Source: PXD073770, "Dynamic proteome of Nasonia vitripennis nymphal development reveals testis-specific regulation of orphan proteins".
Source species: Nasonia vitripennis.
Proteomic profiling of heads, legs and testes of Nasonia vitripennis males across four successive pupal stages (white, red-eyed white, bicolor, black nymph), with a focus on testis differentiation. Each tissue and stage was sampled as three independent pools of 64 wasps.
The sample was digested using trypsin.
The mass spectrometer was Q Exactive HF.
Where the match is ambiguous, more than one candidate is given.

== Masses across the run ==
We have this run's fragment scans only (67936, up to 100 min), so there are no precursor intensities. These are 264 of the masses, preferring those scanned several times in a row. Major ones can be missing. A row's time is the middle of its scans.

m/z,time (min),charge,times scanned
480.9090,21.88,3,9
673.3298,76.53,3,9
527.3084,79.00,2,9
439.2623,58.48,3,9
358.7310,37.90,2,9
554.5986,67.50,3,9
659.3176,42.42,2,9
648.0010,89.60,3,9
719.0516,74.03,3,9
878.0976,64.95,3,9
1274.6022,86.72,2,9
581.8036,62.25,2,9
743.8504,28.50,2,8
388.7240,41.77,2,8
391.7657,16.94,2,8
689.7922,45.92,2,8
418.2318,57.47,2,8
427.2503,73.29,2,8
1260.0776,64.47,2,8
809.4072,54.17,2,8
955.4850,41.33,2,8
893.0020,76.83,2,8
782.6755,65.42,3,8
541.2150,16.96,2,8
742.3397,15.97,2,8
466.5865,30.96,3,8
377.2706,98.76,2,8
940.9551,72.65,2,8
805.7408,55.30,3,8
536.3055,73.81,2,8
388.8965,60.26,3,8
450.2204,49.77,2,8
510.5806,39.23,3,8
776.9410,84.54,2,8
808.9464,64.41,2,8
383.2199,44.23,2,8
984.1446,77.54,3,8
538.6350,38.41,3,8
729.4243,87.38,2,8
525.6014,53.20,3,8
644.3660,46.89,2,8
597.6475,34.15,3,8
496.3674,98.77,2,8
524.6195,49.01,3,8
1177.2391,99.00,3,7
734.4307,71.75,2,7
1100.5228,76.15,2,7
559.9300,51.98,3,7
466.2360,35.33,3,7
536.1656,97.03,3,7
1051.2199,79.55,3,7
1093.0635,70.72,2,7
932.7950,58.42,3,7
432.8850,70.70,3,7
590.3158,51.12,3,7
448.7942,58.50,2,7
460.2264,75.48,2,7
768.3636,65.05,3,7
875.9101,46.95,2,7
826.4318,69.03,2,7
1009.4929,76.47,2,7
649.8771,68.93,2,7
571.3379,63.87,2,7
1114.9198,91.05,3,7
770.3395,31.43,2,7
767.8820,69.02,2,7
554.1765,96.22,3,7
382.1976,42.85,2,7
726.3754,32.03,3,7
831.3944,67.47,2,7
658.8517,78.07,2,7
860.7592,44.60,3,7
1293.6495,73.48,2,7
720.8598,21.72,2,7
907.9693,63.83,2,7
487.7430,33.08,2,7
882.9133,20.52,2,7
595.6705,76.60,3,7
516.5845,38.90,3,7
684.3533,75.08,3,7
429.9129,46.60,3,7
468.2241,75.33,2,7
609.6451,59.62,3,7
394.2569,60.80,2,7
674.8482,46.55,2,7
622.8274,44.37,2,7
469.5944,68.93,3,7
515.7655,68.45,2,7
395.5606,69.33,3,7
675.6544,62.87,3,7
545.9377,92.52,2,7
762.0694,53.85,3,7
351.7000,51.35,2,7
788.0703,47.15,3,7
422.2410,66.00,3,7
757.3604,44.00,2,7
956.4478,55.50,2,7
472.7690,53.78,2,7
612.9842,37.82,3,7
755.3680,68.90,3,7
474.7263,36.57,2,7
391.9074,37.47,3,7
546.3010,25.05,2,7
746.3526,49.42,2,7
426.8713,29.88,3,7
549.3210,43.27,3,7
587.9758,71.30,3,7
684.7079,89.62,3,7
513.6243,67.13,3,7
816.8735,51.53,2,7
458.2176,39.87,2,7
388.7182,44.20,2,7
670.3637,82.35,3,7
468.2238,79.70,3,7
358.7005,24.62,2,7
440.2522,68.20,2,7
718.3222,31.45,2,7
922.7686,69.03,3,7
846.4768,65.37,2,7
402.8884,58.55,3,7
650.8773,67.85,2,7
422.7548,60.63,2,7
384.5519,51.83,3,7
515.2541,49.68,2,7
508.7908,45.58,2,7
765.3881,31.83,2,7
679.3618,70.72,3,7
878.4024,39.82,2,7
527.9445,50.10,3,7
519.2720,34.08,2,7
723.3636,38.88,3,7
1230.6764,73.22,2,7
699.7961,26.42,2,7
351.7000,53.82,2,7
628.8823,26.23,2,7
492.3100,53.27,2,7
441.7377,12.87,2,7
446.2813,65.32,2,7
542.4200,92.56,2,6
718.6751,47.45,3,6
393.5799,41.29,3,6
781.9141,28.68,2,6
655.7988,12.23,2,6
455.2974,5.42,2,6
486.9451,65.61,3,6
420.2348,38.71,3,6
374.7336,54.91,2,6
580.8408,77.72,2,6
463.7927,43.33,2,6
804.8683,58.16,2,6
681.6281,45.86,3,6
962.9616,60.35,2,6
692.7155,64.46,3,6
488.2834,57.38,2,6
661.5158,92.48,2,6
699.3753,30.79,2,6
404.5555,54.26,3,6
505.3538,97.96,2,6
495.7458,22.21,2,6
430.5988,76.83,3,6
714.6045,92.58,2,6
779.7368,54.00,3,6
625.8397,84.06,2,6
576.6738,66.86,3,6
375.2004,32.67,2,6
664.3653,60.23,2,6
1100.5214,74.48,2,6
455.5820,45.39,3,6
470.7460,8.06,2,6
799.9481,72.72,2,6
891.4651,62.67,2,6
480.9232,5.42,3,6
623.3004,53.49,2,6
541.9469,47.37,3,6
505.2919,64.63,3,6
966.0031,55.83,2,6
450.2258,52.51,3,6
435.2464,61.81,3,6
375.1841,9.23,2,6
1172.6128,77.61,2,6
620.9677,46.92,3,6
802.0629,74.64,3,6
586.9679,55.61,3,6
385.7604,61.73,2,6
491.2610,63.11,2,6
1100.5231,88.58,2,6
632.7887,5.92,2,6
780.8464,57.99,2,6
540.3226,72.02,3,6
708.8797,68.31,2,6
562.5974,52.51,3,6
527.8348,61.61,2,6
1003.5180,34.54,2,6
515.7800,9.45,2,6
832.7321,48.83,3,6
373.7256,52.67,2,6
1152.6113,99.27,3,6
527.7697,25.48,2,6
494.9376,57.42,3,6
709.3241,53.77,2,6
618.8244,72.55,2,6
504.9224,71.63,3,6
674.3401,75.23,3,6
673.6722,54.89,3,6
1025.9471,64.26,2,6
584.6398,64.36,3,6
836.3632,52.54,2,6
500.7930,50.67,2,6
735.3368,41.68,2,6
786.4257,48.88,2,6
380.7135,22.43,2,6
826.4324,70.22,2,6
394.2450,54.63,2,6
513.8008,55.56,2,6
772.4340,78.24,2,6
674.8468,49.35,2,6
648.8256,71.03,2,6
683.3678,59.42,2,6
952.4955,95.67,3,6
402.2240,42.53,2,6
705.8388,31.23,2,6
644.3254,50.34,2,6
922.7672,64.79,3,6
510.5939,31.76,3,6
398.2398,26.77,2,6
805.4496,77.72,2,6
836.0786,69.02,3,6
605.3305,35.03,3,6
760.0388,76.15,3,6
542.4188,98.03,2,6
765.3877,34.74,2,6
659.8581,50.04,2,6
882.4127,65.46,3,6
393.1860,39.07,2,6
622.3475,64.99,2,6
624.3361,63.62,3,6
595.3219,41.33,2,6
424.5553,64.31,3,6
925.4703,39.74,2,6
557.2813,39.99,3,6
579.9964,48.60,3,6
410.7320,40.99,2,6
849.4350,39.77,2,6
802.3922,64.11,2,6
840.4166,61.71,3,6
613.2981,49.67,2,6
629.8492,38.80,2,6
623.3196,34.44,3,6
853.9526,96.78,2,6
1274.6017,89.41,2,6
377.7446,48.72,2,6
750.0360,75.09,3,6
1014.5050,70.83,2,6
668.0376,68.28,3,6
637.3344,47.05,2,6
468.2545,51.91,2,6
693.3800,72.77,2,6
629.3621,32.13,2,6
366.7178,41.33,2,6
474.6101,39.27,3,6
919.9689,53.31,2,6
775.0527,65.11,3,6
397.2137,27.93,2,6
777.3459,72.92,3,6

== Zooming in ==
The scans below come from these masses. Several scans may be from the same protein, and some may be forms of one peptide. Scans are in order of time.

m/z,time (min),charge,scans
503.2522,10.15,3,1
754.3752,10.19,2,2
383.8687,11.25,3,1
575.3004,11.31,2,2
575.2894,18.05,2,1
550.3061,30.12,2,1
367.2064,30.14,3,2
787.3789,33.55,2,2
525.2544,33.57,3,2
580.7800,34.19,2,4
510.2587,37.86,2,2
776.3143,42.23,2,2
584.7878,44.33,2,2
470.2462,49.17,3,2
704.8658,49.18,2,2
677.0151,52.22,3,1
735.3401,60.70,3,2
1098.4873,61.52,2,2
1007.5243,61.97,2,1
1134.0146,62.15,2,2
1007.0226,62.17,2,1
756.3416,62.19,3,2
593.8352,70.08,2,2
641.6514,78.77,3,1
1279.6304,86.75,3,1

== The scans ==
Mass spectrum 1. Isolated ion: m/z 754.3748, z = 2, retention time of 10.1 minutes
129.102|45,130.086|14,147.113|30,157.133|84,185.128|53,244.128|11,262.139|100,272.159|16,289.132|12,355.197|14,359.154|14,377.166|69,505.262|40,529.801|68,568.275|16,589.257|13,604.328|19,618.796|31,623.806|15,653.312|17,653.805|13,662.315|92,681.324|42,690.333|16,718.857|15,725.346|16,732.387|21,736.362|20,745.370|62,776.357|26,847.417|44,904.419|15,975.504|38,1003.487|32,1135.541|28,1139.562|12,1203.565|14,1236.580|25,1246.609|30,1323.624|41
Marked peaks:
147.113	y(1) +K
262.139	y(2) +D
377.166	y(3) +D
505.262	y(4) +K
604.328	y(5) +V
732.387	y(6) +Q
847.417	y(7) +D
975.504	y(8) +K
1135.541	y(9) +C(+57.02)
568.275	y(9)^2
1236.580	y(10) +T
618.796	y(10)^2
1323.624	y(11) +S
662.315	y(11)^2
718.857	y(12)^2 +L
185.128	b(2) +AL
272.159	b(3) +S
776.357	b(7)
904.419	b(8) +Q
1003.487	b(9) +V
1246.609	b(11) +KD
623.806	b(11)^2
681.324	b(12)^2 +D
129.102	y(1)-H2O
130.086	y(1)-NH3
244.128	y(2)-H2O
359.154	y(3)-H2O
653.312	y(11)-H2O^2
653.805	y(11)-NH3^2
355.197	b(4)-H2O
157.133	a(2)
745.370	precursor-H2O^2
289.132	int(C(+57.02)K)
Proposed peptide: ALSTC(+57.02)KDQVKDDK (99%)
From: Putative odorant binding protein 9 (OBP09, G8B1L4)

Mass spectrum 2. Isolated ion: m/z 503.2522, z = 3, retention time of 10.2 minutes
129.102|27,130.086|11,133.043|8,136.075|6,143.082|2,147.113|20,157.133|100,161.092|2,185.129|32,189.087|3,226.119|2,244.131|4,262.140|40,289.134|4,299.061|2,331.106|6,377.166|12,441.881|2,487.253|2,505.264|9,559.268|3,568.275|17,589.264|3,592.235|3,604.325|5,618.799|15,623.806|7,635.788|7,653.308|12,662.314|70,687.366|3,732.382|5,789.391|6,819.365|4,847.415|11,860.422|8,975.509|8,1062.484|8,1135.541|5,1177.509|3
Same neutral mass as scan 1, at another charge and at about the same time. Recurring here: scan 1's y(5), y(6), y(7), y(8), y(9), y(9)^2, y(10)^2 and y(11)^2.
Marked peaks:
147.113	y(1) +K
262.140	y(2) +D
377.166	y(3) +D
189.087	y(3)^2
505.264	y(4) +K
604.325	y(5) +V
732.382	y(6) +Q
847.415	y(7) +D
975.509	y(8) +K
1135.541	y(9) +C(+57.02)
568.275	y(9)^2
618.799	y(10)^2 +T
662.314	y(11)^2 +S
441.881	y(11)^3
185.129	b(2) +AL
623.806	b(11)^2
129.102	y(1)-H2O
130.086	y(1)-NH3
244.131	y(2)-H2O
487.253	y(4)-H2O
559.268	y(9)-H2O^2
653.308	y(11)-H2O^2
157.133	a(2)
289.134	int(C(+57.02)K)
133.043	immonium C(cam)
Proposed peptide: ALSTC(+57.02)KDQVKDDK (99%)
From: Putative odorant binding protein 9 (OBP09, G8B1L4)

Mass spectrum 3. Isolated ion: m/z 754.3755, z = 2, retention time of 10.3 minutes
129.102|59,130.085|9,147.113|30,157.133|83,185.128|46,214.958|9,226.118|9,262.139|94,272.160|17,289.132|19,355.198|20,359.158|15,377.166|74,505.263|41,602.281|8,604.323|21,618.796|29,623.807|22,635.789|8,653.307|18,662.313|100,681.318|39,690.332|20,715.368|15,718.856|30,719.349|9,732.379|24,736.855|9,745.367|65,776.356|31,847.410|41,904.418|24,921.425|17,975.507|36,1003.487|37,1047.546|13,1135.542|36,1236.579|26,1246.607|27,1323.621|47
Same precursor as scan 1 and at about the same time. Recurring here: that scan's y(7), y(8), y(9), y(10), y(10)^2, y(11), y(11)^2 and y(12)^2.
Marked peaks:
147.113	y(1) +K
262.139	y(2) +D
377.166	y(3) +D
505.263	y(4) +K
604.323	y(5) +V
732.379	y(6) +Q
847.410	y(7) +D
975.507	y(8) +K
1135.542	y(9) +C(+57.02)
1236.579	y(10) +T
618.796	y(10)^2
1323.621	y(11) +S
662.313	y(11)^2
718.856	y(12)^2 +L
185.128	b(2) +AL
272.160	b(3) +S
776.356	b(7)
904.418	b(8) +Q
1003.487	b(9) +V
1246.607	b(11) +KD
623.807	b(11)^2
681.318	b(12)^2 +D
129.102	y(1)-H2O
130.085	y(1)-NH3
359.158	y(3)-H2O
715.368	y(6)-NH3
653.307	y(11)-H2O^2
355.198	b(4)-H2O
157.133	a(2)
745.367	precursor-H2O^2
289.132	int(C(+57.02)K)
Proposed peptide: ALSTC(+57.02)KDQVKDDK (99%)
From: Putative odorant binding protein 9 (OBP09, G8B1L4)

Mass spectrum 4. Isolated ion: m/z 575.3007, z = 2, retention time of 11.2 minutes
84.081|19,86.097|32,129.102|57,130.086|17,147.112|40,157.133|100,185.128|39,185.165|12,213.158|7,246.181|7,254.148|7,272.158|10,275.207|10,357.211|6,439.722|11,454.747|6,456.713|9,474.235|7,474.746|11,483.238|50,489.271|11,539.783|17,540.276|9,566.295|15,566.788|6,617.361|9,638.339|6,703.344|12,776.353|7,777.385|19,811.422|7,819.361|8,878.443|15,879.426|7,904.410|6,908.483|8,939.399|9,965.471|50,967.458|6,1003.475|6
Relative to scan 2, the neutral mass is about 358.15 Da lighter. Recurring here: scan 2's b(2) and y(1). Moved by the same mass, divided by the ion's charge: scan 2's y(5) to 246.181 (y(2) here), y(7) to 489.271 (y(4) here), y(8) to 617.361 (y(5) here), y(9) to 777.385 (y(6) here), y(10)^2 to 439.722 (y(7)^2 here).
Marked peaks:
147.112	y(1) +K
246.181	y(2) +V
489.271	y(4) +DQ
617.361	y(5) +K
777.385	y(6) +C(+57.02)
878.443	y(7) +T
439.722	y(7)^2
965.471	y(8) +S
483.238	y(8)^2
539.783	y(9)^2 +L
185.128	b(2) +AL
272.158	b(3) +S
776.353	b(7)
904.410	b(8) +Q
1003.475	b(9) +V
129.102	y(1)-H2O
130.086	y(1)-NH3
357.211	y(3)-NH3
474.235	y(8)-H2O^2
254.148	b(3)-H2O
157.133	a(2)
566.295	precursor-H2O^2
566.788	precursor-NH3^2
84.081	immonium K-NH3
86.097	immonium L/I
Proposed peptide: ALSTC(+57.02)KDQVK (99%)
From: Putative odorant binding protein 9 (OBP09, G8B1L4)

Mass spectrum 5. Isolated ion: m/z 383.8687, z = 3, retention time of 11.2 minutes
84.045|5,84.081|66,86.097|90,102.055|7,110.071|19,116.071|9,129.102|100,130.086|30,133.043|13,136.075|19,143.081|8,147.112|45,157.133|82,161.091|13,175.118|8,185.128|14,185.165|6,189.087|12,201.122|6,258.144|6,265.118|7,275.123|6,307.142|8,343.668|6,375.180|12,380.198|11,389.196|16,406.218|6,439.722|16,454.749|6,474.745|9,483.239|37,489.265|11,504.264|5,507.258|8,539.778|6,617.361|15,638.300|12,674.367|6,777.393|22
The same neutral mass as scan 4, at another charge and at about the same time. Shared peaks include scan 4's b(2), y(1), y(4), y(5), y(6), y(7)^2, y(8)^2 and y(9)^2.
Marked peaks:
147.112	y(1) +K
489.265	y(4) +DQV
617.361	y(5) +K
777.393	y(6) +C(+57.02)
389.196	y(6)^2
439.722	y(7)^2 +T
483.239	y(8)^2 +S
539.778	y(9)^2 +L
185.128	b(2) +AL
129.102	y(1)-H2O
130.086	y(1)-NH3
157.133	a(2)
161.091	int(ST-CO)
189.087	int(ST)
201.122	int(LS)
84.045	immonium Q-NH3
84.081	immonium K-NH3
86.097	immonium L/I
133.043	immonium C(cam)
Proposed peptide: ALSTC(+57.02)KDQVK (99%)
From: Putative odorant binding protein 9 (OBP09, G8B1L4)

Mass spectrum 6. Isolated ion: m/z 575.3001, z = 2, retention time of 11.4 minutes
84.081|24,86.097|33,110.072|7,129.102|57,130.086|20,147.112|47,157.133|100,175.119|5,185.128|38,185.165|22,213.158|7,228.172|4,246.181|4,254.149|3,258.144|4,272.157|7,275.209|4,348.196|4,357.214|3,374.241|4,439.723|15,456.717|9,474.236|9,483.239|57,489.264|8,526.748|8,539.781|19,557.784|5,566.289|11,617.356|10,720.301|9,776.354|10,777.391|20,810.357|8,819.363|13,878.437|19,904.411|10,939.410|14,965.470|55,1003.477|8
Same precursor as scan 4 and at about the same time. Recurring here: that scan's y(4), y(5), y(6), y(7), y(7)^2, y(8), y(8)^2 and y(9)^2.
Marked peaks:
147.112	y(1) +K
246.181	y(2) +V
374.241	y(3) +Q
489.264	y(4) +D
617.356	y(5) +K
777.391	y(6) +C(+57.02)
878.437	y(7) +T
439.723	y(7)^2
965.470	y(8) +S
483.239	y(8)^2
539.781	y(9)^2 +L
185.128	b(2) +AL
272.157	b(3) +S
776.354	b(7)
904.411	b(8) +Q
1003.477	b(9) +V
129.102	y(1)-H2O
130.086	y(1)-NH3
228.172	y(2)-H2O
357.214	y(3)-NH3
474.236	y(8)-H2O^2
254.149	b(3)-H2O
157.133	a(2)
566.289	precursor-H2O^2
84.081	immonium K-NH3
86.097	immonium L/I
Proposed peptide: ALSTC(+57.02)KDQVK (99%)
From: Putative odorant binding protein 9 (OBP09, G8B1L4)

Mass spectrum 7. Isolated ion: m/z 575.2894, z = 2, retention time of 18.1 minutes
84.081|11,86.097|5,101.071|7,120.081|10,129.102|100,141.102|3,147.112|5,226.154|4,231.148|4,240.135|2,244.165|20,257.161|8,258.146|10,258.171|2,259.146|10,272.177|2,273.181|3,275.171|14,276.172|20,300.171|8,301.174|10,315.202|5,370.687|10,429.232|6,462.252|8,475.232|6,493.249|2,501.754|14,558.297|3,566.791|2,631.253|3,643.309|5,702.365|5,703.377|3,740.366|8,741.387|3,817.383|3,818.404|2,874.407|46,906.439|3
Marked peaks:
147.112	y(1) +K
244.165	y(2) +P
315.202	y(3) +A
475.232	y(4) +C(+57.02)
702.365	y(6) +QV
817.383	y(7) +D
874.407	y(8) +G
501.754	y(9)^2 +K
276.172	b(2) +FK
129.102	y(1)-H2O
226.154	y(2)-H2O
259.146	b(2)-NH3
84.081	immonium K-NH3
101.071	immonium Q
120.081	immonium F
Proposed peptide: FKGDQVC(+57.02)APK (99%)
From: Nucleoside phosphorylase domain-containing protein (100123316, A0A7M7ITM4)

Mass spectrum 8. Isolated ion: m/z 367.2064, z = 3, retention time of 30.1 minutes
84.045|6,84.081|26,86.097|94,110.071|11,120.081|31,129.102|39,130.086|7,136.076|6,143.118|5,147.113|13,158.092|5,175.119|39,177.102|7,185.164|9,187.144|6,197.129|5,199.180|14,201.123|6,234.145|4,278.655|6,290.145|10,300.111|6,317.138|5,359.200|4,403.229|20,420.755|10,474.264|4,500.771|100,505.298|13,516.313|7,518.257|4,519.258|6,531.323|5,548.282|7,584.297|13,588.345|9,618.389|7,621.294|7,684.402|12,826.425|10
Marked peaks:
175.119	y(1) +R
290.145	y(2) +D
403.229	y(3) +L
516.313	y(4) +I
684.402	y(6) +PA
420.755	y(7)^2 +R
500.771	y(8)^2 +C(+57.02)
584.297	b(5)
158.092	y(1)-NH3
317.138	int(C(+57.02)R)
86.097	immonium L/I
Proposed peptide: VC(+57.02)RPAILDR (99%)
From: Nucleoside phosphorylase domain-containing protein (100123316, A0A7M7ITM4)

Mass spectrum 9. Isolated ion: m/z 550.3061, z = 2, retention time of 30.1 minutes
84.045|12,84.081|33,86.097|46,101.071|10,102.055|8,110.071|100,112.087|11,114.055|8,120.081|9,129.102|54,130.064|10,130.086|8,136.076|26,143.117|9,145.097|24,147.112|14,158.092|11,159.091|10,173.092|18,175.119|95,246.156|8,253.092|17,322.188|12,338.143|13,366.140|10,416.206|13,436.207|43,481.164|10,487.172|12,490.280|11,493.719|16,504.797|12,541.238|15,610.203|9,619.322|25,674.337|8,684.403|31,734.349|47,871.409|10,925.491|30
Marked peaks:
175.119	y(1) +R
684.403	y(6)
416.206	b(3) +VC(+57.02)R
925.491	b(8)
158.092	y(1)-NH3
86.097	immonium L/I
112.087	immonium R-NH3
Proposed peptide: VC(+57.02)RPAILDR (85%)
From: Nucleoside phosphorylase domain-containing protein (100123316, A0A7M7ITM4)

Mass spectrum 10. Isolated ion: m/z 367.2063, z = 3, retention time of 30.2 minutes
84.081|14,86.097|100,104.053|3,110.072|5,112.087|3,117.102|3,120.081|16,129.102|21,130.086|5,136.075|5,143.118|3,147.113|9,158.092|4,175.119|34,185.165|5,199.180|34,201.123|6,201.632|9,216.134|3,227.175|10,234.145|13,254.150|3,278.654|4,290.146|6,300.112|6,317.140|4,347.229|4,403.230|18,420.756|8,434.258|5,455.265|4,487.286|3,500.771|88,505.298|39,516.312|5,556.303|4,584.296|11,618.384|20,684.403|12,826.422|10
The same precursor as scan 8 and at about the same time. Recurring here: that scan's b(5), y(1), y(2), y(3), y(4), y(6), y(7)^2 and y(8)^2.
Marked peaks:
175.119	y(1) +R
290.146	y(2) +D
403.230	y(3) +L
516.312	y(4) +I
684.403	y(6) +PA
420.756	y(7)^2 +R
500.771	y(8)^2 +C(+57.02)
584.296	b(5)
158.092	y(1)-NH3
556.303	a(5)
199.180	int(IL-CO)
227.175	int(IL)
317.140	int(C(+57.02)R)
86.097	immonium L/I
112.087	immonium R-NH3
Proposed peptide: VC(+57.02)RPAILDR (99%)
From: Nucleoside phosphorylase domain-containing protein (100123316, A0A7M7ITM4)

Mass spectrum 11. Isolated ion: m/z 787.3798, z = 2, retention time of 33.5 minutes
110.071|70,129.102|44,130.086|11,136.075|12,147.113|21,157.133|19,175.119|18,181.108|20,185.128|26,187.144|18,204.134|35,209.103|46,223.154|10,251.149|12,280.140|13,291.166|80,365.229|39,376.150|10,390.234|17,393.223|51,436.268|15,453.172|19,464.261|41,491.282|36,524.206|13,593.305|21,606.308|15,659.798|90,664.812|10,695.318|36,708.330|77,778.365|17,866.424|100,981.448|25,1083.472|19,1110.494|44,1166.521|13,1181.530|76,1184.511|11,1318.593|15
Marked peaks:
147.113	y(1) +K
204.134	y(2) +G
291.166	y(3) +S
390.234	y(4) +V
491.282	y(5) +T
606.308	y(6) +D
866.424	y(8) +PY
981.448	y(9) +D
1110.494	y(10) +E
1181.530	y(11) +A
1318.593	y(12) +H
659.798	y(12)^2
695.318	y(13)^2 +A
185.128	b(2) +AL
393.223	b(4) +AH
464.261	b(5) +A
593.305	b(6) +E
708.330	b(7) +D
1083.472	b(10) +PYD
1184.511	b(11) +T
129.102	y(1)-H2O
130.086	y(1)-NH3
157.133	a(2)
365.229	a(4)
436.268	a(5)
778.365	precursor-H2O^2
181.108	int(AH-CO)
209.103	int(AH)
280.140	int(AHA)
376.150	int(DPY)
453.172	int(HAED)
110.071	immonium H
136.075	immonium Y
Proposed peptide: ALAHAEDPYDTVSGK (99%)
From: Nucleoside phosphorylase domain-containing protein (100123316, A0A7M7ITM4)

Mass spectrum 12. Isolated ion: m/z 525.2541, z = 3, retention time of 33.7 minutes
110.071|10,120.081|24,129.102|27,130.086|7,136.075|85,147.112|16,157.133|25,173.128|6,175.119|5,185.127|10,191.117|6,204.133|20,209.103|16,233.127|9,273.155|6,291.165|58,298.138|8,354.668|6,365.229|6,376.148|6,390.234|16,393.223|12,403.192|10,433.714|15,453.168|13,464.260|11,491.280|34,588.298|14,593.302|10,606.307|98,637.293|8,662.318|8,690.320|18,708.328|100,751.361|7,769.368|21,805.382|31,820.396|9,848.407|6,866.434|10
Same neutral mass as scan 11, in a different charge state and at about the same time. The peaks in common include that scan's b(6), b(7), y(1), y(2), y(3), y(4), y(5) and y(6).
Marked peaks:
147.112	y(1) +K
204.133	y(2) +G
291.165	y(3) +S
390.234	y(4) +V
491.280	y(5) +T
606.307	y(6) +D
769.368	y(7) +Y
433.714	y(8)^2 +P
185.127	b(2) +AL
393.223	b(4) +AH
464.260	b(5) +A
593.302	b(6) +E
708.328	b(7) +D
354.668	b(7)^2
805.382	b(8) +P
403.192	b(8)^2
129.102	y(1)-H2O
130.086	y(1)-NH3
273.155	y(3)-H2O
588.298	y(6)-H2O
751.361	y(7)-H2O
848.407	y(8)-H2O
690.320	b(7)-H2O
157.133	a(2)
365.229	a(4)
209.103	int(AH)
376.148	int(DPY)
453.168	int(HAED)
110.071	immonium H
136.075	immonium Y
Proposed peptide: ALAHAEDPYDTVSGK (99%)
From: Nucleoside phosphorylase domain-containing protein (100123316, A0A7M7ITM4)

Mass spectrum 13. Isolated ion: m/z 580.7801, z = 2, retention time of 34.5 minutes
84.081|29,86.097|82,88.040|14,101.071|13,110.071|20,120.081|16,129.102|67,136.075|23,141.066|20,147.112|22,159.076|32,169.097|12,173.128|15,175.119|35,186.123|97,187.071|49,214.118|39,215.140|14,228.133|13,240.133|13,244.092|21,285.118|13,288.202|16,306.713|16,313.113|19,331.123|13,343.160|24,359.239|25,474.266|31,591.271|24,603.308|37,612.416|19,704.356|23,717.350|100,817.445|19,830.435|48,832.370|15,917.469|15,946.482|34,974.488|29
Marked peaks:
175.119	y(1) +R
288.202	y(2) +L
359.239	y(3) +A
474.266	y(4) +D
603.308	y(5) +E
717.350	y(6) +N
830.435	y(7) +L
917.469	y(8) +S
974.488	y(9) +G
187.071	b(2) +AD
244.092	b(3) +G
331.123	b(4) +S
313.113	b(4)-H2O
159.076	a(2)
228.133	int(LN)
86.097	immonium L/I
88.040	immonium D
Proposed peptide: ADGSLNEDALR (99%)
From: Putative odorant binding protein 9 (OBP09, G8B1L4)
Probably co-isolated: NVELLSNNEK, charge 2, m/z 580.30; its peaks: y(1) 147.112, b(2) 214.118, b(3) 343.160, y(5) 591.271, y(6) 704.356, y(7) 817.445, y(8) 946.482

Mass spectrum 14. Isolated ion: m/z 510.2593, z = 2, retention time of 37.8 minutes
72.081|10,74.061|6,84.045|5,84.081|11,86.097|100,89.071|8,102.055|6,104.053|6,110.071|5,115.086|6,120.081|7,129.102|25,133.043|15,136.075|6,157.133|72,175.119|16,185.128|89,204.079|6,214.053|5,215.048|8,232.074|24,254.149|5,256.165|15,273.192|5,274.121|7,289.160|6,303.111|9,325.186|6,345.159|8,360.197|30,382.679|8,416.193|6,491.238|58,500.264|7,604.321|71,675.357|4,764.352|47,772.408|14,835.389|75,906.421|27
Marked peaks:
175.119	y(1) +R
289.160	y(2) +N
360.197	y(3) +A
491.238	y(4) +M
604.321	y(5) +L
764.352	y(6) +C(+57.02)
382.679	y(6)^2
835.389	y(7) +A
906.421	y(8) +A
185.128	b(2) +LA
256.165	b(3) +A
416.193	b(4) +C(+57.02)
157.133	a(2)
204.079	int(AC(+57.02)-CO)
232.074	int(AC(+57.02))
274.121	int(C(+57.02)L)
303.111	int(AAC(+57.02))
345.159	int(AC(+57.02)L)
86.097	immonium L/I
104.053	immonium M
133.043	immonium C(cam)
Proposed peptide: LAAC(+57.02)LMANR (99%)
From: Putative odorant binding protein 9 (OBP09, G8B1L4)

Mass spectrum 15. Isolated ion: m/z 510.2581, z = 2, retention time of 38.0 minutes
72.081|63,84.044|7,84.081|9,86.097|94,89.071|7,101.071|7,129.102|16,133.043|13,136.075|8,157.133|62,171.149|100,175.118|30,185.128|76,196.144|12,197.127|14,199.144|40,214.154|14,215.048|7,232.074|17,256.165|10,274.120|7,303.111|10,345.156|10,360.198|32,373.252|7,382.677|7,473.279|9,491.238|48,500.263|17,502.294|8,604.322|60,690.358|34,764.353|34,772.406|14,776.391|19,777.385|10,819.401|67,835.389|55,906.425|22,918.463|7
The same precursor as scan 14 and at about the same time. Shared peaks include scan 14's y(1), y(3), y(4), y(5), y(6), y(6)^2, y(7) and y(8).
Marked peaks:
175.118	y(1) +R
360.198	y(3) +AN
491.238	y(4) +M
604.322	y(5) +L
764.353	y(6) +C(+57.02)
382.677	y(6)^2
835.389	y(7) +A
906.425	y(8) +A
185.128	b(2) +LA
256.165	b(3) +A
157.133	a(2)
232.074	int(AC(+57.02))
274.120	int(C(+57.02)L)
303.111	int(AAC(+57.02))
345.156	int(AC(+57.02)L)
86.097	immonium L/I
133.043	immonium C(cam)
Proposed peptide: LAAC(+57.02)LMANR (99%)
From: Putative odorant binding protein 9 (OBP09, G8B1L4)
Probably co-isolated: VVEGMEVVR, charge 2, m/z 509.27; its peaks: b(2) 199.144, y(3) 373.252, y(4) 502.294, y(6) 690.358, y(7) 819.401, y(8) 918.463

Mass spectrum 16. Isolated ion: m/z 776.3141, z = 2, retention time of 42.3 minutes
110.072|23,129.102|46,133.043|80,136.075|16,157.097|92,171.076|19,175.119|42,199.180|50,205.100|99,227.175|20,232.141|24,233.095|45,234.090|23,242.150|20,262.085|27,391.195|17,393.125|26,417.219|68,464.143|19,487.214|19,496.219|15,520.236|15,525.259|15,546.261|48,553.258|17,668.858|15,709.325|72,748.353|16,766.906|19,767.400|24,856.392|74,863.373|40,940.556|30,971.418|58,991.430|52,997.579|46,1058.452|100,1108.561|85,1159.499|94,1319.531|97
Marked peaks:
175.119	y(1) +R
232.141	y(2) +G
417.219	y(4) +GQ
546.261	y(5) +E
709.325	y(6) +Y
856.392	y(7) +F
971.418	y(8) +D
1058.452	y(9) +S
1159.499	y(10) +T
1319.531	y(11) +C(+57.02)
233.095	b(2) +TM
393.125	b(3) +C(+57.02)
205.100	a(2)
234.090	int(C(+57.02)T-CO)
262.085	int(C(+57.02)T)
464.143	int(C(+57.02)TSD)
133.043	immonium C(cam)
136.075	immonium Y
Proposed peptide: TMC(+57.02)TSDFYEGQGR (99%)
From: Nucleoside phosphorylase domain-containing protein (100123316, A0A7M7ITM4)

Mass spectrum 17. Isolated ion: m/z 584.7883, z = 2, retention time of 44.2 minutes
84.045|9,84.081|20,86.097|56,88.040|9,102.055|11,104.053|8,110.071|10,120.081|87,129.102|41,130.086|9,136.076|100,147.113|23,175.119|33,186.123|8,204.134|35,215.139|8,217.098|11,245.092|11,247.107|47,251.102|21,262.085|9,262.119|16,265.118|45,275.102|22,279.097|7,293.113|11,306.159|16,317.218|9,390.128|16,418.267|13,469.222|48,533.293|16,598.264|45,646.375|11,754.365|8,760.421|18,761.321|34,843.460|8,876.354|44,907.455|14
Marked peaks:
147.113	y(1) +K
204.134	y(2) +G
317.218	y(3) +L
418.267	y(4) +T
533.293	y(5) +D
646.375	y(6) +L
760.421	y(7) +N
907.455	y(8) +M(+15.99)
262.119	b(2) +FN
129.102	y(1)-H2O
130.086	y(1)-NH3
186.123	y(2)-H2O
843.460	y(8)-CH4SO
245.092	b(2)-NH3
84.081	immonium K-NH3
86.097	immonium L/I
88.040	immonium D
104.053	immonium M
120.081	immonium F
Proposed peptide: FNM(+15.99)NLDTLGK (99%)
From: Putative odorant binding protein 9 (OBP09, G8B1L4)

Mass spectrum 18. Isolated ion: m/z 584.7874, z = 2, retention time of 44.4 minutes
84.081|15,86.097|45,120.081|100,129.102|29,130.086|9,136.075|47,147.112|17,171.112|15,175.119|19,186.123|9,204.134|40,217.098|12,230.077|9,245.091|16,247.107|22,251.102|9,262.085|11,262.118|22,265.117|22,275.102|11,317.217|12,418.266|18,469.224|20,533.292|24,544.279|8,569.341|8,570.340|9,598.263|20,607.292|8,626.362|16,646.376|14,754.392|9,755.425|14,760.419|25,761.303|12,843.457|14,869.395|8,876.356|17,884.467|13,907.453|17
Same precursor as scan 17 and at about the same time. Recurring here: scan 17's y(1), y(2), y(3), y(4), y(5), y(6), y(7) and y(8).
Marked peaks:
147.112	y(1) +K
204.134	y(2) +G
317.217	y(3) +L
418.266	y(4) +T
533.292	y(5) +D
646.376	y(6) +L
760.419	y(7) +N
907.453	y(8) +M(+15.99)
262.118	b(2) +FN
129.102	y(1)-H2O
130.086	y(1)-NH3
186.123	y(2)-H2O
843.457	y(8)-CH4SO
245.091	b(2)-NH3
171.112	int(LG)
262.085	int(NM(+15.99))
84.081	immonium K-NH3
86.097	immonium L/I
120.081	immonium F
Proposed peptide: FNM(+15.99)NLDTLGK (99%)
From: Putative odorant binding protein 9 (OBP09, G8B1L4)

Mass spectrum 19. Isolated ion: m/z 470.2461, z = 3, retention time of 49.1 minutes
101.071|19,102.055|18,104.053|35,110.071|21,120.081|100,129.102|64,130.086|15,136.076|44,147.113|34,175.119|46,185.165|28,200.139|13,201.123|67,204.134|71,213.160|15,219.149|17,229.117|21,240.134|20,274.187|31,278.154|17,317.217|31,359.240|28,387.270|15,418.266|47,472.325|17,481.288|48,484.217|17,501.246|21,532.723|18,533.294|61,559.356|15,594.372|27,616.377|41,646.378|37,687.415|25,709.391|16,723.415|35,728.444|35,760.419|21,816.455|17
Against scan 17, this peptide measures about 240.15 Da heavier. The peaks in common include scan 17's y(1), y(2), y(3), y(4), y(5), y(6) and y(7).
Marked peaks:
147.113	y(1) +K
204.134	y(2) +G
317.217	y(3) +L
418.266	y(4) +T
533.294	y(5) +D
646.378	y(6) +L
760.419	y(7) +N
129.102	y(1)-H2O
130.086	y(1)-NH3
201.123	y(4)-NH3^2
240.134	b(2)-NH3
120.081	b(2)-H2O^2
501.246	b(4)-NH3
101.071	a(1)
229.117	int(LD)
104.053	immonium M
Proposed peptide: QKFNMNLDTLGK (99%)
From: Putative odorant binding protein 9 (OBP09, G8B1L4)
Probably co-isolated: RPGAVLEAGSLIAR, charge 3, m/z 470.61; its peaks: y(1) 175.119, y(3) 359.240, y(4) 472.325, b(5) 481.288, y(5) 559.356, b(6) 594.372, y(6) 616.377, y(7) 687.415, b(7) 723.415, y(8) 816.455

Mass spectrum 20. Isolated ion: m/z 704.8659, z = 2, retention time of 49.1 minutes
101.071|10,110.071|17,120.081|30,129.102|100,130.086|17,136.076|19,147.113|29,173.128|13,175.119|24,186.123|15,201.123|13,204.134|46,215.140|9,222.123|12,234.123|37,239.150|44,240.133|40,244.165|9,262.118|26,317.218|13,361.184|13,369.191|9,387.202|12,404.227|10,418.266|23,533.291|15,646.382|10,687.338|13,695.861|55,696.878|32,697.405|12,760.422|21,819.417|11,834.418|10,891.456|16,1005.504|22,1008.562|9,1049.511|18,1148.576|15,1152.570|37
Same neutral mass as scan 19, in a different charge state and at about the same time. Shared peaks include that scan's y(1), y(2), y(3), y(4), y(5), y(6) and y(7).
Marked peaks:
147.113	y(1) +K
204.134	y(2) +G
317.218	y(3) +L
418.266	y(4) +T
533.291	y(5) +D
646.382	y(6) +L
760.422	y(7) +N
891.456	y(8) +M
1005.504	y(9) +N
1152.570	y(10) +F
404.227	b(3) +QKF
129.102	y(1)-H2O
130.086	y(1)-NH3
186.123	y(2)-H2O
239.150	b(2)-H2O
240.133	b(2)-NH3
387.202	b(3)-NH3
101.071	a(1)
695.861	precursor-H2O^2
215.140	int(TL)
234.123	int(FN-CO)
262.118	int(FN)
120.081	immonium F
Proposed peptide: QKFNMNLDTLGK (99%)
From: Putative odorant binding protein 9 (OBP09, G8B1L4)

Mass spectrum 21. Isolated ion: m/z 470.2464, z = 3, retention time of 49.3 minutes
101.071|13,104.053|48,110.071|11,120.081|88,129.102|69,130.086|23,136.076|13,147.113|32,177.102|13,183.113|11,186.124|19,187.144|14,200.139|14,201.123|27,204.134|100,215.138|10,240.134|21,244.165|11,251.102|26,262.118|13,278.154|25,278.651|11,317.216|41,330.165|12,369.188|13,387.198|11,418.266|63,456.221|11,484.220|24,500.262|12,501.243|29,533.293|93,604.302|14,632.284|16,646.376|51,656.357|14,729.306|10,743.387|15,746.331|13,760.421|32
Same neutral mass as scan 20, in a different charge state and at about the same time. Recurring here: scan 20's y(1), y(2), y(3), y(4), y(5), y(6) and y(7).
Marked peaks:
147.113	y(1) +K
204.134	y(2) +G
317.216	y(3) +L
418.266	y(4) +T
533.293	y(5) +D
646.376	y(6) +L
760.421	y(7) +N
129.102	y(1)-H2O
130.086	y(1)-NH3
186.124	y(2)-H2O
201.123	y(4)-NH3^2
743.387	y(7)-NH3
240.134	b(2)-NH3
120.081	b(2)-H2O^2
500.262	b(4)-H2O
501.243	b(4)-NH3
632.284	b(5)-NH3
746.331	b(6)-NH3
101.071	a(1)
187.144	int(TL-CO)
215.138	int(TL)
262.118	int(FN)
330.165	int(LDT)
104.053	immonium M
Proposed peptide: QKFNMNLDTLGK (99%)
From: Putative odorant binding protein 9 (OBP09, G8B1L4)

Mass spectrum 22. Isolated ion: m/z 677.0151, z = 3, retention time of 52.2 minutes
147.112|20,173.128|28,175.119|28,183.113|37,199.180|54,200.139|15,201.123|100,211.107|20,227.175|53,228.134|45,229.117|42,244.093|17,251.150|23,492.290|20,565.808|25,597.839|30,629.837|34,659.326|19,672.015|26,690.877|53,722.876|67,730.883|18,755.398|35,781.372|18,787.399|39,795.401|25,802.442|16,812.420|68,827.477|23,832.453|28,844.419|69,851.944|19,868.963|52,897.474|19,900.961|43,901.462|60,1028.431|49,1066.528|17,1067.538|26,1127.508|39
Marked peaks:
175.119	y(1) +R
827.477	y(7)
492.290	y(8)^2 +R
565.808	y(9)^2 +M(+15.99)
629.837	y(10)^2 +Q
722.876	y(11)^2 +W
787.399	y(12)^2 +E
844.419	y(13)^2 +N
900.961	y(14)^2 +L
229.117	b(2) +EV
597.839	y(10)-CH4SO^2
690.877	y(11)-CH4SO^2
755.398	y(12)-CH4SO^2
812.420	y(13)-CH4SO^2
868.963	y(14)-CH4SO^2
211.107	b(2)-H2O
201.123	a(2)
901.462	y(14)^2 isotope
Proposed peptide: EVLNEWQM(+15.99)RPQQLVSR (99%)
From: Nucleoside phosphorylase domain-containing protein (100123316, A0A7M7ITM4)

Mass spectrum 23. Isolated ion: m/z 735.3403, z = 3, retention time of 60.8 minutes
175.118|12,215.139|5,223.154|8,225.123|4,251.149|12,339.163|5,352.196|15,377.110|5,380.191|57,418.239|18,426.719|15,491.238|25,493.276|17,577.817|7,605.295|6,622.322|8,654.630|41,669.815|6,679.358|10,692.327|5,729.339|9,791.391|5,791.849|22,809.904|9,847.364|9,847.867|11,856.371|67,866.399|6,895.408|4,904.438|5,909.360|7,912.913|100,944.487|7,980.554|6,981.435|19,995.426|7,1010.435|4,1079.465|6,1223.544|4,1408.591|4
Marked peaks:
175.118	y(1) +R
418.239	y(4) +GSV
426.719	y(7)^2 +YRD
491.238	y(8)^2 +E
605.295	y(10)^2 +ID
669.815	y(11)^2 +E
791.849	y(13)^2 +DE
856.371	y(14)^2 +E
912.913	y(15)^2 +L
981.435	y(16)^2 +H
654.630	y(16)^3
692.327	y(17)^3 +L
380.191	b(3) +(+42.01)-SLH
493.276	b(4) +L
622.322	b(5) +E
995.426	b(8) +DEE
1223.544	b(10) +ID
1079.465	y(9)-NH3
847.364	y(14)-H2O^2
225.123	b(2)-H2O
215.139	a(2)
352.196	a(3)
729.339	precursor-H2O^3
223.154	int(LH-CO)
251.149	int(LH)
847.867	y(14)-H2O^2 isotope
Proposed peptide: (+42.01)-SLHLEDEEIDEYRDGSVR (99%)
From: Nucleoside phosphorylase domain-containing protein (100123316, A0A7M7ITM4)

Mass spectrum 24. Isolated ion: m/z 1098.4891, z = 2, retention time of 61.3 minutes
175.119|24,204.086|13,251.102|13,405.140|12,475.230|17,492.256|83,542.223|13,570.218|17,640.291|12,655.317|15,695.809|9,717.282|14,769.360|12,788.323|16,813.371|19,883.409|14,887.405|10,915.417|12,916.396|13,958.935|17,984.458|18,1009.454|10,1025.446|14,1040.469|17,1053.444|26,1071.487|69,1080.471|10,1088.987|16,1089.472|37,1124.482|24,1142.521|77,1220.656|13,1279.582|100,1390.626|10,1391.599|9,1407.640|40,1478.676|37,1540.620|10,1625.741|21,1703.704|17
Marked peaks: none
Proposed peptide: unassigned

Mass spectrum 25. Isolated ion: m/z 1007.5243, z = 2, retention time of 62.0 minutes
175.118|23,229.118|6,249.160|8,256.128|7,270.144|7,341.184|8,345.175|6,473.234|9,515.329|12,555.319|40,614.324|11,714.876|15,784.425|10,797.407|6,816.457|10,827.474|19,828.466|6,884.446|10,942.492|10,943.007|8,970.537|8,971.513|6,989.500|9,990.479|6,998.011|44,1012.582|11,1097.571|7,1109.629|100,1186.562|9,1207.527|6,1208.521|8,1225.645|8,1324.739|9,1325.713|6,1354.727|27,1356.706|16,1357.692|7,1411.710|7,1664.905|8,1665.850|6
Marked peaks:
175.118	y(1) +R
827.474	y(7)
714.876	y(11)^2
942.492	y(15)^2
229.118	b(2) +EV
1186.562	b(9)
1225.645	y(10)-NH3
1411.710	y(11)-NH3
884.446	y(14)-NH3^2
998.011	precursor-H2O^2
Proposed peptide: EVLNEWQMRPQQLVSR selected as M+1 (90%)
From: Nucleoside phosphorylase domain-containing protein (100123316, A0A7M7ITM4)

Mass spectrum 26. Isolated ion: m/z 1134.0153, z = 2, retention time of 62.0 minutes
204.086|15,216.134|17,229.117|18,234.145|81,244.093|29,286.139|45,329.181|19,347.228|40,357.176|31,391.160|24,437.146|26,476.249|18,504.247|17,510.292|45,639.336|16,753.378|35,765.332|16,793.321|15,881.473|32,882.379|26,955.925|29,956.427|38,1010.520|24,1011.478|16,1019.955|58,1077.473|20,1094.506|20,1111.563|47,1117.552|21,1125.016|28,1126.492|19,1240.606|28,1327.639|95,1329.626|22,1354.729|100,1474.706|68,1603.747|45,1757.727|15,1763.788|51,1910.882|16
Marked peaks:
234.145	y(2) +SK
347.228	y(3) +L
510.292	y(4) +Y
639.336	y(5) +E
753.378	y(6) +N
881.473	y(7) +K
1010.520	y(8) +E
1111.563	y(9) +T
1240.606	y(10) +E
1327.639	y(11) +S
1474.706	y(12) +F
1603.747	y(13) +E
1763.788	y(14) +C(+57.02)
955.925	y(15)^2 +F
1019.955	y(17)^2 +GA
1077.473	y(18)^2 +D
229.117	b(2) +LD
286.139	b(3) +G
357.176	b(4) +A
504.247	b(5) +F
793.321	b(7) +C(+57.02)E
1757.727	b(15)
216.134	y(2)-H2O
329.181	a(4)
476.249	a(5)
1125.016	precursor-H2O^2
244.093	int(NE)
391.160	int(DGAF)
437.146	int(FC(+57.02)E)
956.427	y(15)^2 isotope
Proposed peptide: LDGAFC(+57.02)EFSETEKNEYLSK (99%)
From: Nucleoside phosphorylase domain-containing protein (100123316, A0A7M7ITM4)

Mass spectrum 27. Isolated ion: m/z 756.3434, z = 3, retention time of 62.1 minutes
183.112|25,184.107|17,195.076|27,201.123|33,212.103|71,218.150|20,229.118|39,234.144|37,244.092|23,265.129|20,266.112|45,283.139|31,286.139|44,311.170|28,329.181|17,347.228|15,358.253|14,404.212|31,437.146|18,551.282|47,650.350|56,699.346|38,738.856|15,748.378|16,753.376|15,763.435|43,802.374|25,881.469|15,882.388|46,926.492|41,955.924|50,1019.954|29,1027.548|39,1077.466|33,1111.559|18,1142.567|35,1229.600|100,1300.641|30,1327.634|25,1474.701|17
The same neutral mass as scan 26, in a different charge state and at about the same time. The peaks in common include that scan's y(6), y(7), y(9), y(11), y(12), y(15)^2, y(17)^2 and y(18)^2.
Marked peaks:
234.144	y(2) +SK
347.228	y(3) +L
753.376	y(6) +NEY
881.469	y(7) +K
1111.559	y(9) +TE
1327.634	y(11) +SE
1474.701	y(12) +F
802.374	y(13)^2 +E
882.388	y(14)^2 +C(+57.02)
955.924	y(15)^2 +F
1019.954	y(17)^2 +GA
1077.466	y(18)^2 +D
229.118	b(2) +LD
286.139	b(3) +G
201.123	a(2)
244.092	int(DGA)
437.146	int(FC(+57.02)E)
Proposed peptide: LDGAFC(+57.02)EFSETEKNEYLSK (99%)
From: Nucleoside phosphorylase domain-containing protein (100123316, A0A7M7ITM4)
Probably co-isolated: NPASDTYIVFGEAK, charge 2, m/z 756.37; its peaks: b(2) 212.103, y(2) 218.150, b(3) 283.139, y(4) 404.212, y(5) 551.282, y(6) 650.350, y(7) 763.435, y(8) 926.492, y(9) 1027.548, y(10) 1142.567, y(11) 1229.600, y(12) 1300.641

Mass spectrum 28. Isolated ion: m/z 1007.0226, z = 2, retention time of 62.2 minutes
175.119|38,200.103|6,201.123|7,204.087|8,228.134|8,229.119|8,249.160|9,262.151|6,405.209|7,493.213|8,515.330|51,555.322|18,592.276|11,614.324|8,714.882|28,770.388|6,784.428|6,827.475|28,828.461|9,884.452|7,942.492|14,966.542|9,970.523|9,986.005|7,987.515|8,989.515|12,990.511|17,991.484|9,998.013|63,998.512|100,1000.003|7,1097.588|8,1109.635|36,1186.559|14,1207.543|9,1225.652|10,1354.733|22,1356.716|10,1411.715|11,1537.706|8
Against scan 22, this peptide measures about 15.99 Da lighter. Shared peaks include that scan's b(2), y(1) and y(7). Shifted by that mass, divided by the ion's charge: scan 22's y(11)^2 to 714.882.
Marked peaks:
175.119	y(1) +R
262.151	y(2) +S
827.475	y(7)
714.882	y(11)^2
942.492	y(15)^2
229.119	b(2) +EV
1186.559	b(9)
966.542	y(8)-NH3
1097.588	y(9)-NH3
1225.652	y(10)-NH3
1411.715	y(11)-NH3
770.388	y(12)-H2O^2
884.452	y(14)-NH3^2
201.123	a(2)
998.013	precursor-H2O^2
998.512	precursor-NH3^2
228.134	int(LN)
Proposed peptide: EVLNEWQMRPQQLVSR (90%)
From: Nucleoside phosphorylase domain-containing protein (100123316, A0A7M7ITM4)

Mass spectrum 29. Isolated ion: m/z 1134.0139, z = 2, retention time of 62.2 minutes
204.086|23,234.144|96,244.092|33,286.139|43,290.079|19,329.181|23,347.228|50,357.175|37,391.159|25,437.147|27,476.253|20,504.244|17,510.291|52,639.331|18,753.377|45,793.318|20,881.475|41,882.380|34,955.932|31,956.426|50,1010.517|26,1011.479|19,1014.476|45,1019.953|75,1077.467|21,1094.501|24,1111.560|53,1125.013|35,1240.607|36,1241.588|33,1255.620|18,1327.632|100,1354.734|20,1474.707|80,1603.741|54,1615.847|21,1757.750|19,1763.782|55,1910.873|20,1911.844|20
Same precursor as scan 26 and at about the same time. The peaks in common include that scan's y(10), y(11), y(12), y(13), y(14), y(15)^2, y(17)^2 and y(18)^2.
Marked peaks:
234.144	y(2) +SK
347.228	y(3) +L
510.291	y(4) +Y
639.331	y(5) +E
753.377	y(6) +N
881.475	y(7) +K
1010.517	y(8) +E
1111.560	y(9) +T
1240.607	y(10) +E
1327.632	y(11) +S
1474.707	y(12) +F
1603.741	y(13) +E
1763.782	y(14) +C(+57.02)
882.380	y(14)^2
955.932	y(15)^2 +F
1019.953	y(17)^2 +GA
1077.467	y(18)^2 +D
286.139	b(3) +LDG
357.175	b(4) +A
504.244	b(5) +F
793.318	b(7) +C(+57.02)E
1757.750	b(15)
329.181	a(4)
476.253	a(5)
1125.013	precursor-H2O^2
244.092	int(NE)
290.079	int(C(+57.02)E)
391.159	int(DGAF)
437.147	int(FC(+57.02)E)
956.426	y(15)^2 isotope
Proposed peptide: LDGAFC(+57.02)EFSETEKNEYLSK (99%)
From: Nucleoside phosphorylase domain-containing protein (100123316, A0A7M7ITM4)

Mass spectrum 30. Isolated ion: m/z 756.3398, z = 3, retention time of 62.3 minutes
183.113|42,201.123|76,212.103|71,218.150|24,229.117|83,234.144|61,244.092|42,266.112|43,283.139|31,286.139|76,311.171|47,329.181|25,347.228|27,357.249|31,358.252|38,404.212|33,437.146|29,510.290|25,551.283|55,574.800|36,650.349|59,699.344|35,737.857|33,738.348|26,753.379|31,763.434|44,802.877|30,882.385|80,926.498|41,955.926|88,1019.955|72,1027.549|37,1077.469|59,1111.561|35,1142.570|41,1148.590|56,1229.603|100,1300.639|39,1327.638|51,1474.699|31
Same precursor as scan 27 and at about the same time. Shared peaks include scan 27's y(6), y(9), y(11), y(12), y(14)^2, y(15)^2, y(17)^2 and y(18)^2.
Marked peaks:
234.144	y(2) +SK
347.228	y(3) +L
510.290	y(4) +Y
753.379	y(6) +NE
1111.561	y(9) +TEK
1327.638	y(11) +SE
1474.699	y(12) +F
737.857	y(12)^2
882.385	y(14)^2 +C(+57.02)E
955.926	y(15)^2 +F
1019.955	y(17)^2 +GA
1077.469	y(18)^2 +D
229.117	b(2) +LD
286.139	b(3) +G
201.123	a(2)
244.092	int(NE)
437.146	int(FC(+57.02)E)
Proposed peptide: LDGAFC(+57.02)EFSETEKNEYLSK (90%)
From: Nucleoside phosphorylase domain-containing protein (100123316, A0A7M7ITM4)
Probably co-isolated: NPASDTYIVFGEAK, charge 2, m/z 756.37; its peaks: b(2) 212.103, y(2) 218.150, b(3) 283.139, y(4) 404.212, y(5) 551.283, y(6) 650.349, y(7) 763.434, y(8) 926.498, y(9) 1027.549, y(10) 1142.570, y(11) 1229.603, y(12) 1300.639

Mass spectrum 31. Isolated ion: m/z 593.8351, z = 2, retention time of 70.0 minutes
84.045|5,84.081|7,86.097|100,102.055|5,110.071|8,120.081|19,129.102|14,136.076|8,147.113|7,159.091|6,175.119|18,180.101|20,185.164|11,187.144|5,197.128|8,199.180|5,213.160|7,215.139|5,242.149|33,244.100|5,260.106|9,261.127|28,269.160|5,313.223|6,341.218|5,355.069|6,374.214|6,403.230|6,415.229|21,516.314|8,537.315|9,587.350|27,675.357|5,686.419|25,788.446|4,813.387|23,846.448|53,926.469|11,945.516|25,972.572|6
Marked peaks:
175.119	y(1) +R
403.230	y(3) +LD
516.314	y(4) +L
587.350	y(5) +A
686.419	y(6) +V
846.448	y(7) +C(+57.02)
945.516	y(8) +V
242.149	b(3) +AGI
341.218	b(4) +V
313.223	a(4)
185.164	int(IV-CO)
213.160	int(IV)
260.106	int(VC(+57.02))
86.097	immonium L/I
Proposed peptide: AGIVC(+57.02)VALLDR (99%)
From: Nucleoside phosphorylase domain-containing protein (100123316, A0A7M7ITM4)

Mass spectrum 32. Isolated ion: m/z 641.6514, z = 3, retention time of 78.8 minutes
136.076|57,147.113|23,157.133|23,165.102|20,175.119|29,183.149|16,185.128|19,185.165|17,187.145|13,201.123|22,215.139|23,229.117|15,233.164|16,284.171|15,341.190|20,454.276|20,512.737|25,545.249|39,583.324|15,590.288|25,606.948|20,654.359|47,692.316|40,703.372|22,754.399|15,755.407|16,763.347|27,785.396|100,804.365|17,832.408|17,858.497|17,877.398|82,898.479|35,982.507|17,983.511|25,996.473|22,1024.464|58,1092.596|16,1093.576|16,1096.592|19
Marked peaks:
147.113	y(1) +K
284.171	y(2) +H
341.190	y(3) +G
454.276	y(4) +I
583.324	y(5) +E
654.359	y(6) +A
785.396	y(7) +M
898.479	y(8) +I
545.249	b(4)
692.316	b(5) +F
763.347	b(6) +A
877.398	b(7) +N
1024.464	b(8) +F
512.737	b(8)^2
996.473	a(8)
Proposed peptide: RMEQFANFIMAEIGHK selected as M+1 (99%)
From: Nucleoside phosphorylase domain-containing protein (100123316, A0A7M7ITM4)

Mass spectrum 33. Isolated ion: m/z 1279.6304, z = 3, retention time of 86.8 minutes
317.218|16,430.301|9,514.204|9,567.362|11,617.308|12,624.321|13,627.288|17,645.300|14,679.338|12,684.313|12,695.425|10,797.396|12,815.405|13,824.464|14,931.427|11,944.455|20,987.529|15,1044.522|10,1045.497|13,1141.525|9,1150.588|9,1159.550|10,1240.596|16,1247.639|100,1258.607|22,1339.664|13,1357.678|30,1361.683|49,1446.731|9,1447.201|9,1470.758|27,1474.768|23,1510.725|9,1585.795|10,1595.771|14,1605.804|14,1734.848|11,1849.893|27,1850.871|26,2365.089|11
Marked peaks:
317.218	y(3) +LGK
430.301	y(4) +I
567.362	y(5) +H
695.425	y(6) +Q
824.464	y(7) +E
987.529	y(8) +Y
1150.588	y(9) +Y
1247.639	y(10) +P
624.321	y(10)^2
1361.683	y(11) +N
1474.768	y(12) +L
1605.804	y(13) +M
1734.848	y(14) +E
1849.893	y(15) +D
2365.089	y(20)
1510.725	y(27)^2
1595.771	y(29)^2 +GI
645.300	b(7)
815.405	b(9) +GI
944.455	b(10) +E
1159.550	b(13) +GGT
1258.607	b(14) +V
1357.678	b(15) +V
1470.758	b(16) +I
627.288	b(7)-H2O
684.313	b(8)-H2O
797.396	b(9)-H2O
1141.525	b(13)-H2O
1240.596	b(14)-H2O
1339.664	b(15)-H2O
617.308	a(7)
Proposed peptide: IGTC(+57.02)GGVGIEGGTVVISEEAVDEMLNPYYEQHILGK selected as M+2 (98%)
From: Nucleoside phosphorylase domain-containing protein (100123316, A0A7M7ITM4)

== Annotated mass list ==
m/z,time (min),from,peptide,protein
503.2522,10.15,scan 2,ALSTC(+57.02)KDQVKDDK,OBP09
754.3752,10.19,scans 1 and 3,ALSTC(+57.02)KDQVKDDK,OBP09
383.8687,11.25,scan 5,ALSTC(+57.02)KDQVK,OBP09
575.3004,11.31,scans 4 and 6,ALSTC(+57.02)KDQVK,OBP09
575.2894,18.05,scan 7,FKGDQVC(+57.02)APK,Nucleoside phosphorylase domain-containing protein (A0A7M7ITM4)
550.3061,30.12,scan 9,VC(+57.02)RPAILDR,Nucleoside phosphorylase domain-containing protein (A0A7M7ITM4)
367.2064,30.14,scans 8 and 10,VC(+57.02)RPAILDR,Nucleoside phosphorylase domain-containing protein (A0A7M7ITM4)
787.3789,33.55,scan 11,ALAHAEDPYDTVSGK,Nucleoside phosphorylase domain-containing protein (A0A7M7ITM4)
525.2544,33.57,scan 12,ALAHAEDPYDTVSGK,Nucleoside phosphorylase domain-containing protein (A0A7M7ITM4)
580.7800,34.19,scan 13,ADGSLNEDALR,OBP09
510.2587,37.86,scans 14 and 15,LAAC(+57.02)LMANR,OBP09
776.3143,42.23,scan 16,TMC(+57.02)TSDFYEGQGR,Nucleoside phosphorylase domain-containing protein (A0A7M7ITM4)
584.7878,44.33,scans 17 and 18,FNM(+15.99)NLDTLGK,OBP09
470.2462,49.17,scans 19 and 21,QKFNMNLDTLGK,OBP09
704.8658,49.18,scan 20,QKFNMNLDTLGK,OBP09
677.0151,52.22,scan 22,EVLNEWQM(+15.99)RPQQLVSR,Nucleoside phosphorylase domain-containing protein (A0A7M7ITM4)
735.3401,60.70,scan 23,(+42.01)-SLHLEDEEIDEYRDGSVR,Nucleoside phosphorylase domain-containing protein (A0A7M7ITM4)
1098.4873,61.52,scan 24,unknown,-
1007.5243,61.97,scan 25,EVLNEWQMRPQQLVSR selected as M+1,Nucleoside phosphorylase domain-containing protein (A0A7M7ITM4)
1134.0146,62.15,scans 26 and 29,LDGAFC(+57.02)EFSETEKNEYLSK,Nucleoside phosphorylase domain-containing protein (A0A7M7ITM4)
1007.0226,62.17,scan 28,EVLNEWQMRPQQLVSR,Nucleoside phosphorylase domain-containing protein (A0A7M7ITM4)
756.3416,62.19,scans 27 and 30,LDGAFC(+57.02)EFSETEKNEYLSK,Nucleoside phosphorylase domain-containing protein (A0A7M7ITM4)
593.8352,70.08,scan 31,AGIVC(+57.02)VALLDR,Nucleoside phosphorylase domain-containing protein (A0A7M7ITM4)
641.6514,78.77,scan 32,RMEQFANFIMAEIGHK selected as M+1,Nucleoside phosphorylase domain-containing protein (A0A7M7ITM4)
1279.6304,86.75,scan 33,IGTC(+57.02)GGVGIEGGTVVISEEAVDEMLNPYYEQHILGK selected as M+2,Nucleoside phosphorylase domain-containing protein (A0A7M7ITM4)

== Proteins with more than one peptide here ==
- Scans 1, 2, 3, 4, 5, 6, 13, 14, 15, 17, 18, 19, 20 and 21: 6 peptides of Putative odorant binding protein 9 (OBP09, G8B1L4). These scans cover residues 76-111 and 114-122 of its 124 residues.
- Scans 7, 8, 9, 10, 11, 12, 16, 22, 23, 25, 26, 27, 28, 29, 30, 31, 32 and 33: 10 peptides of Nucleoside phosphorylase domain-containing protein (100123316, A0A7M7ITM4). These scans cover residues 2-19, 63-78, 139-174, 176-184, 192-238 and 265-301 of its 341 residues.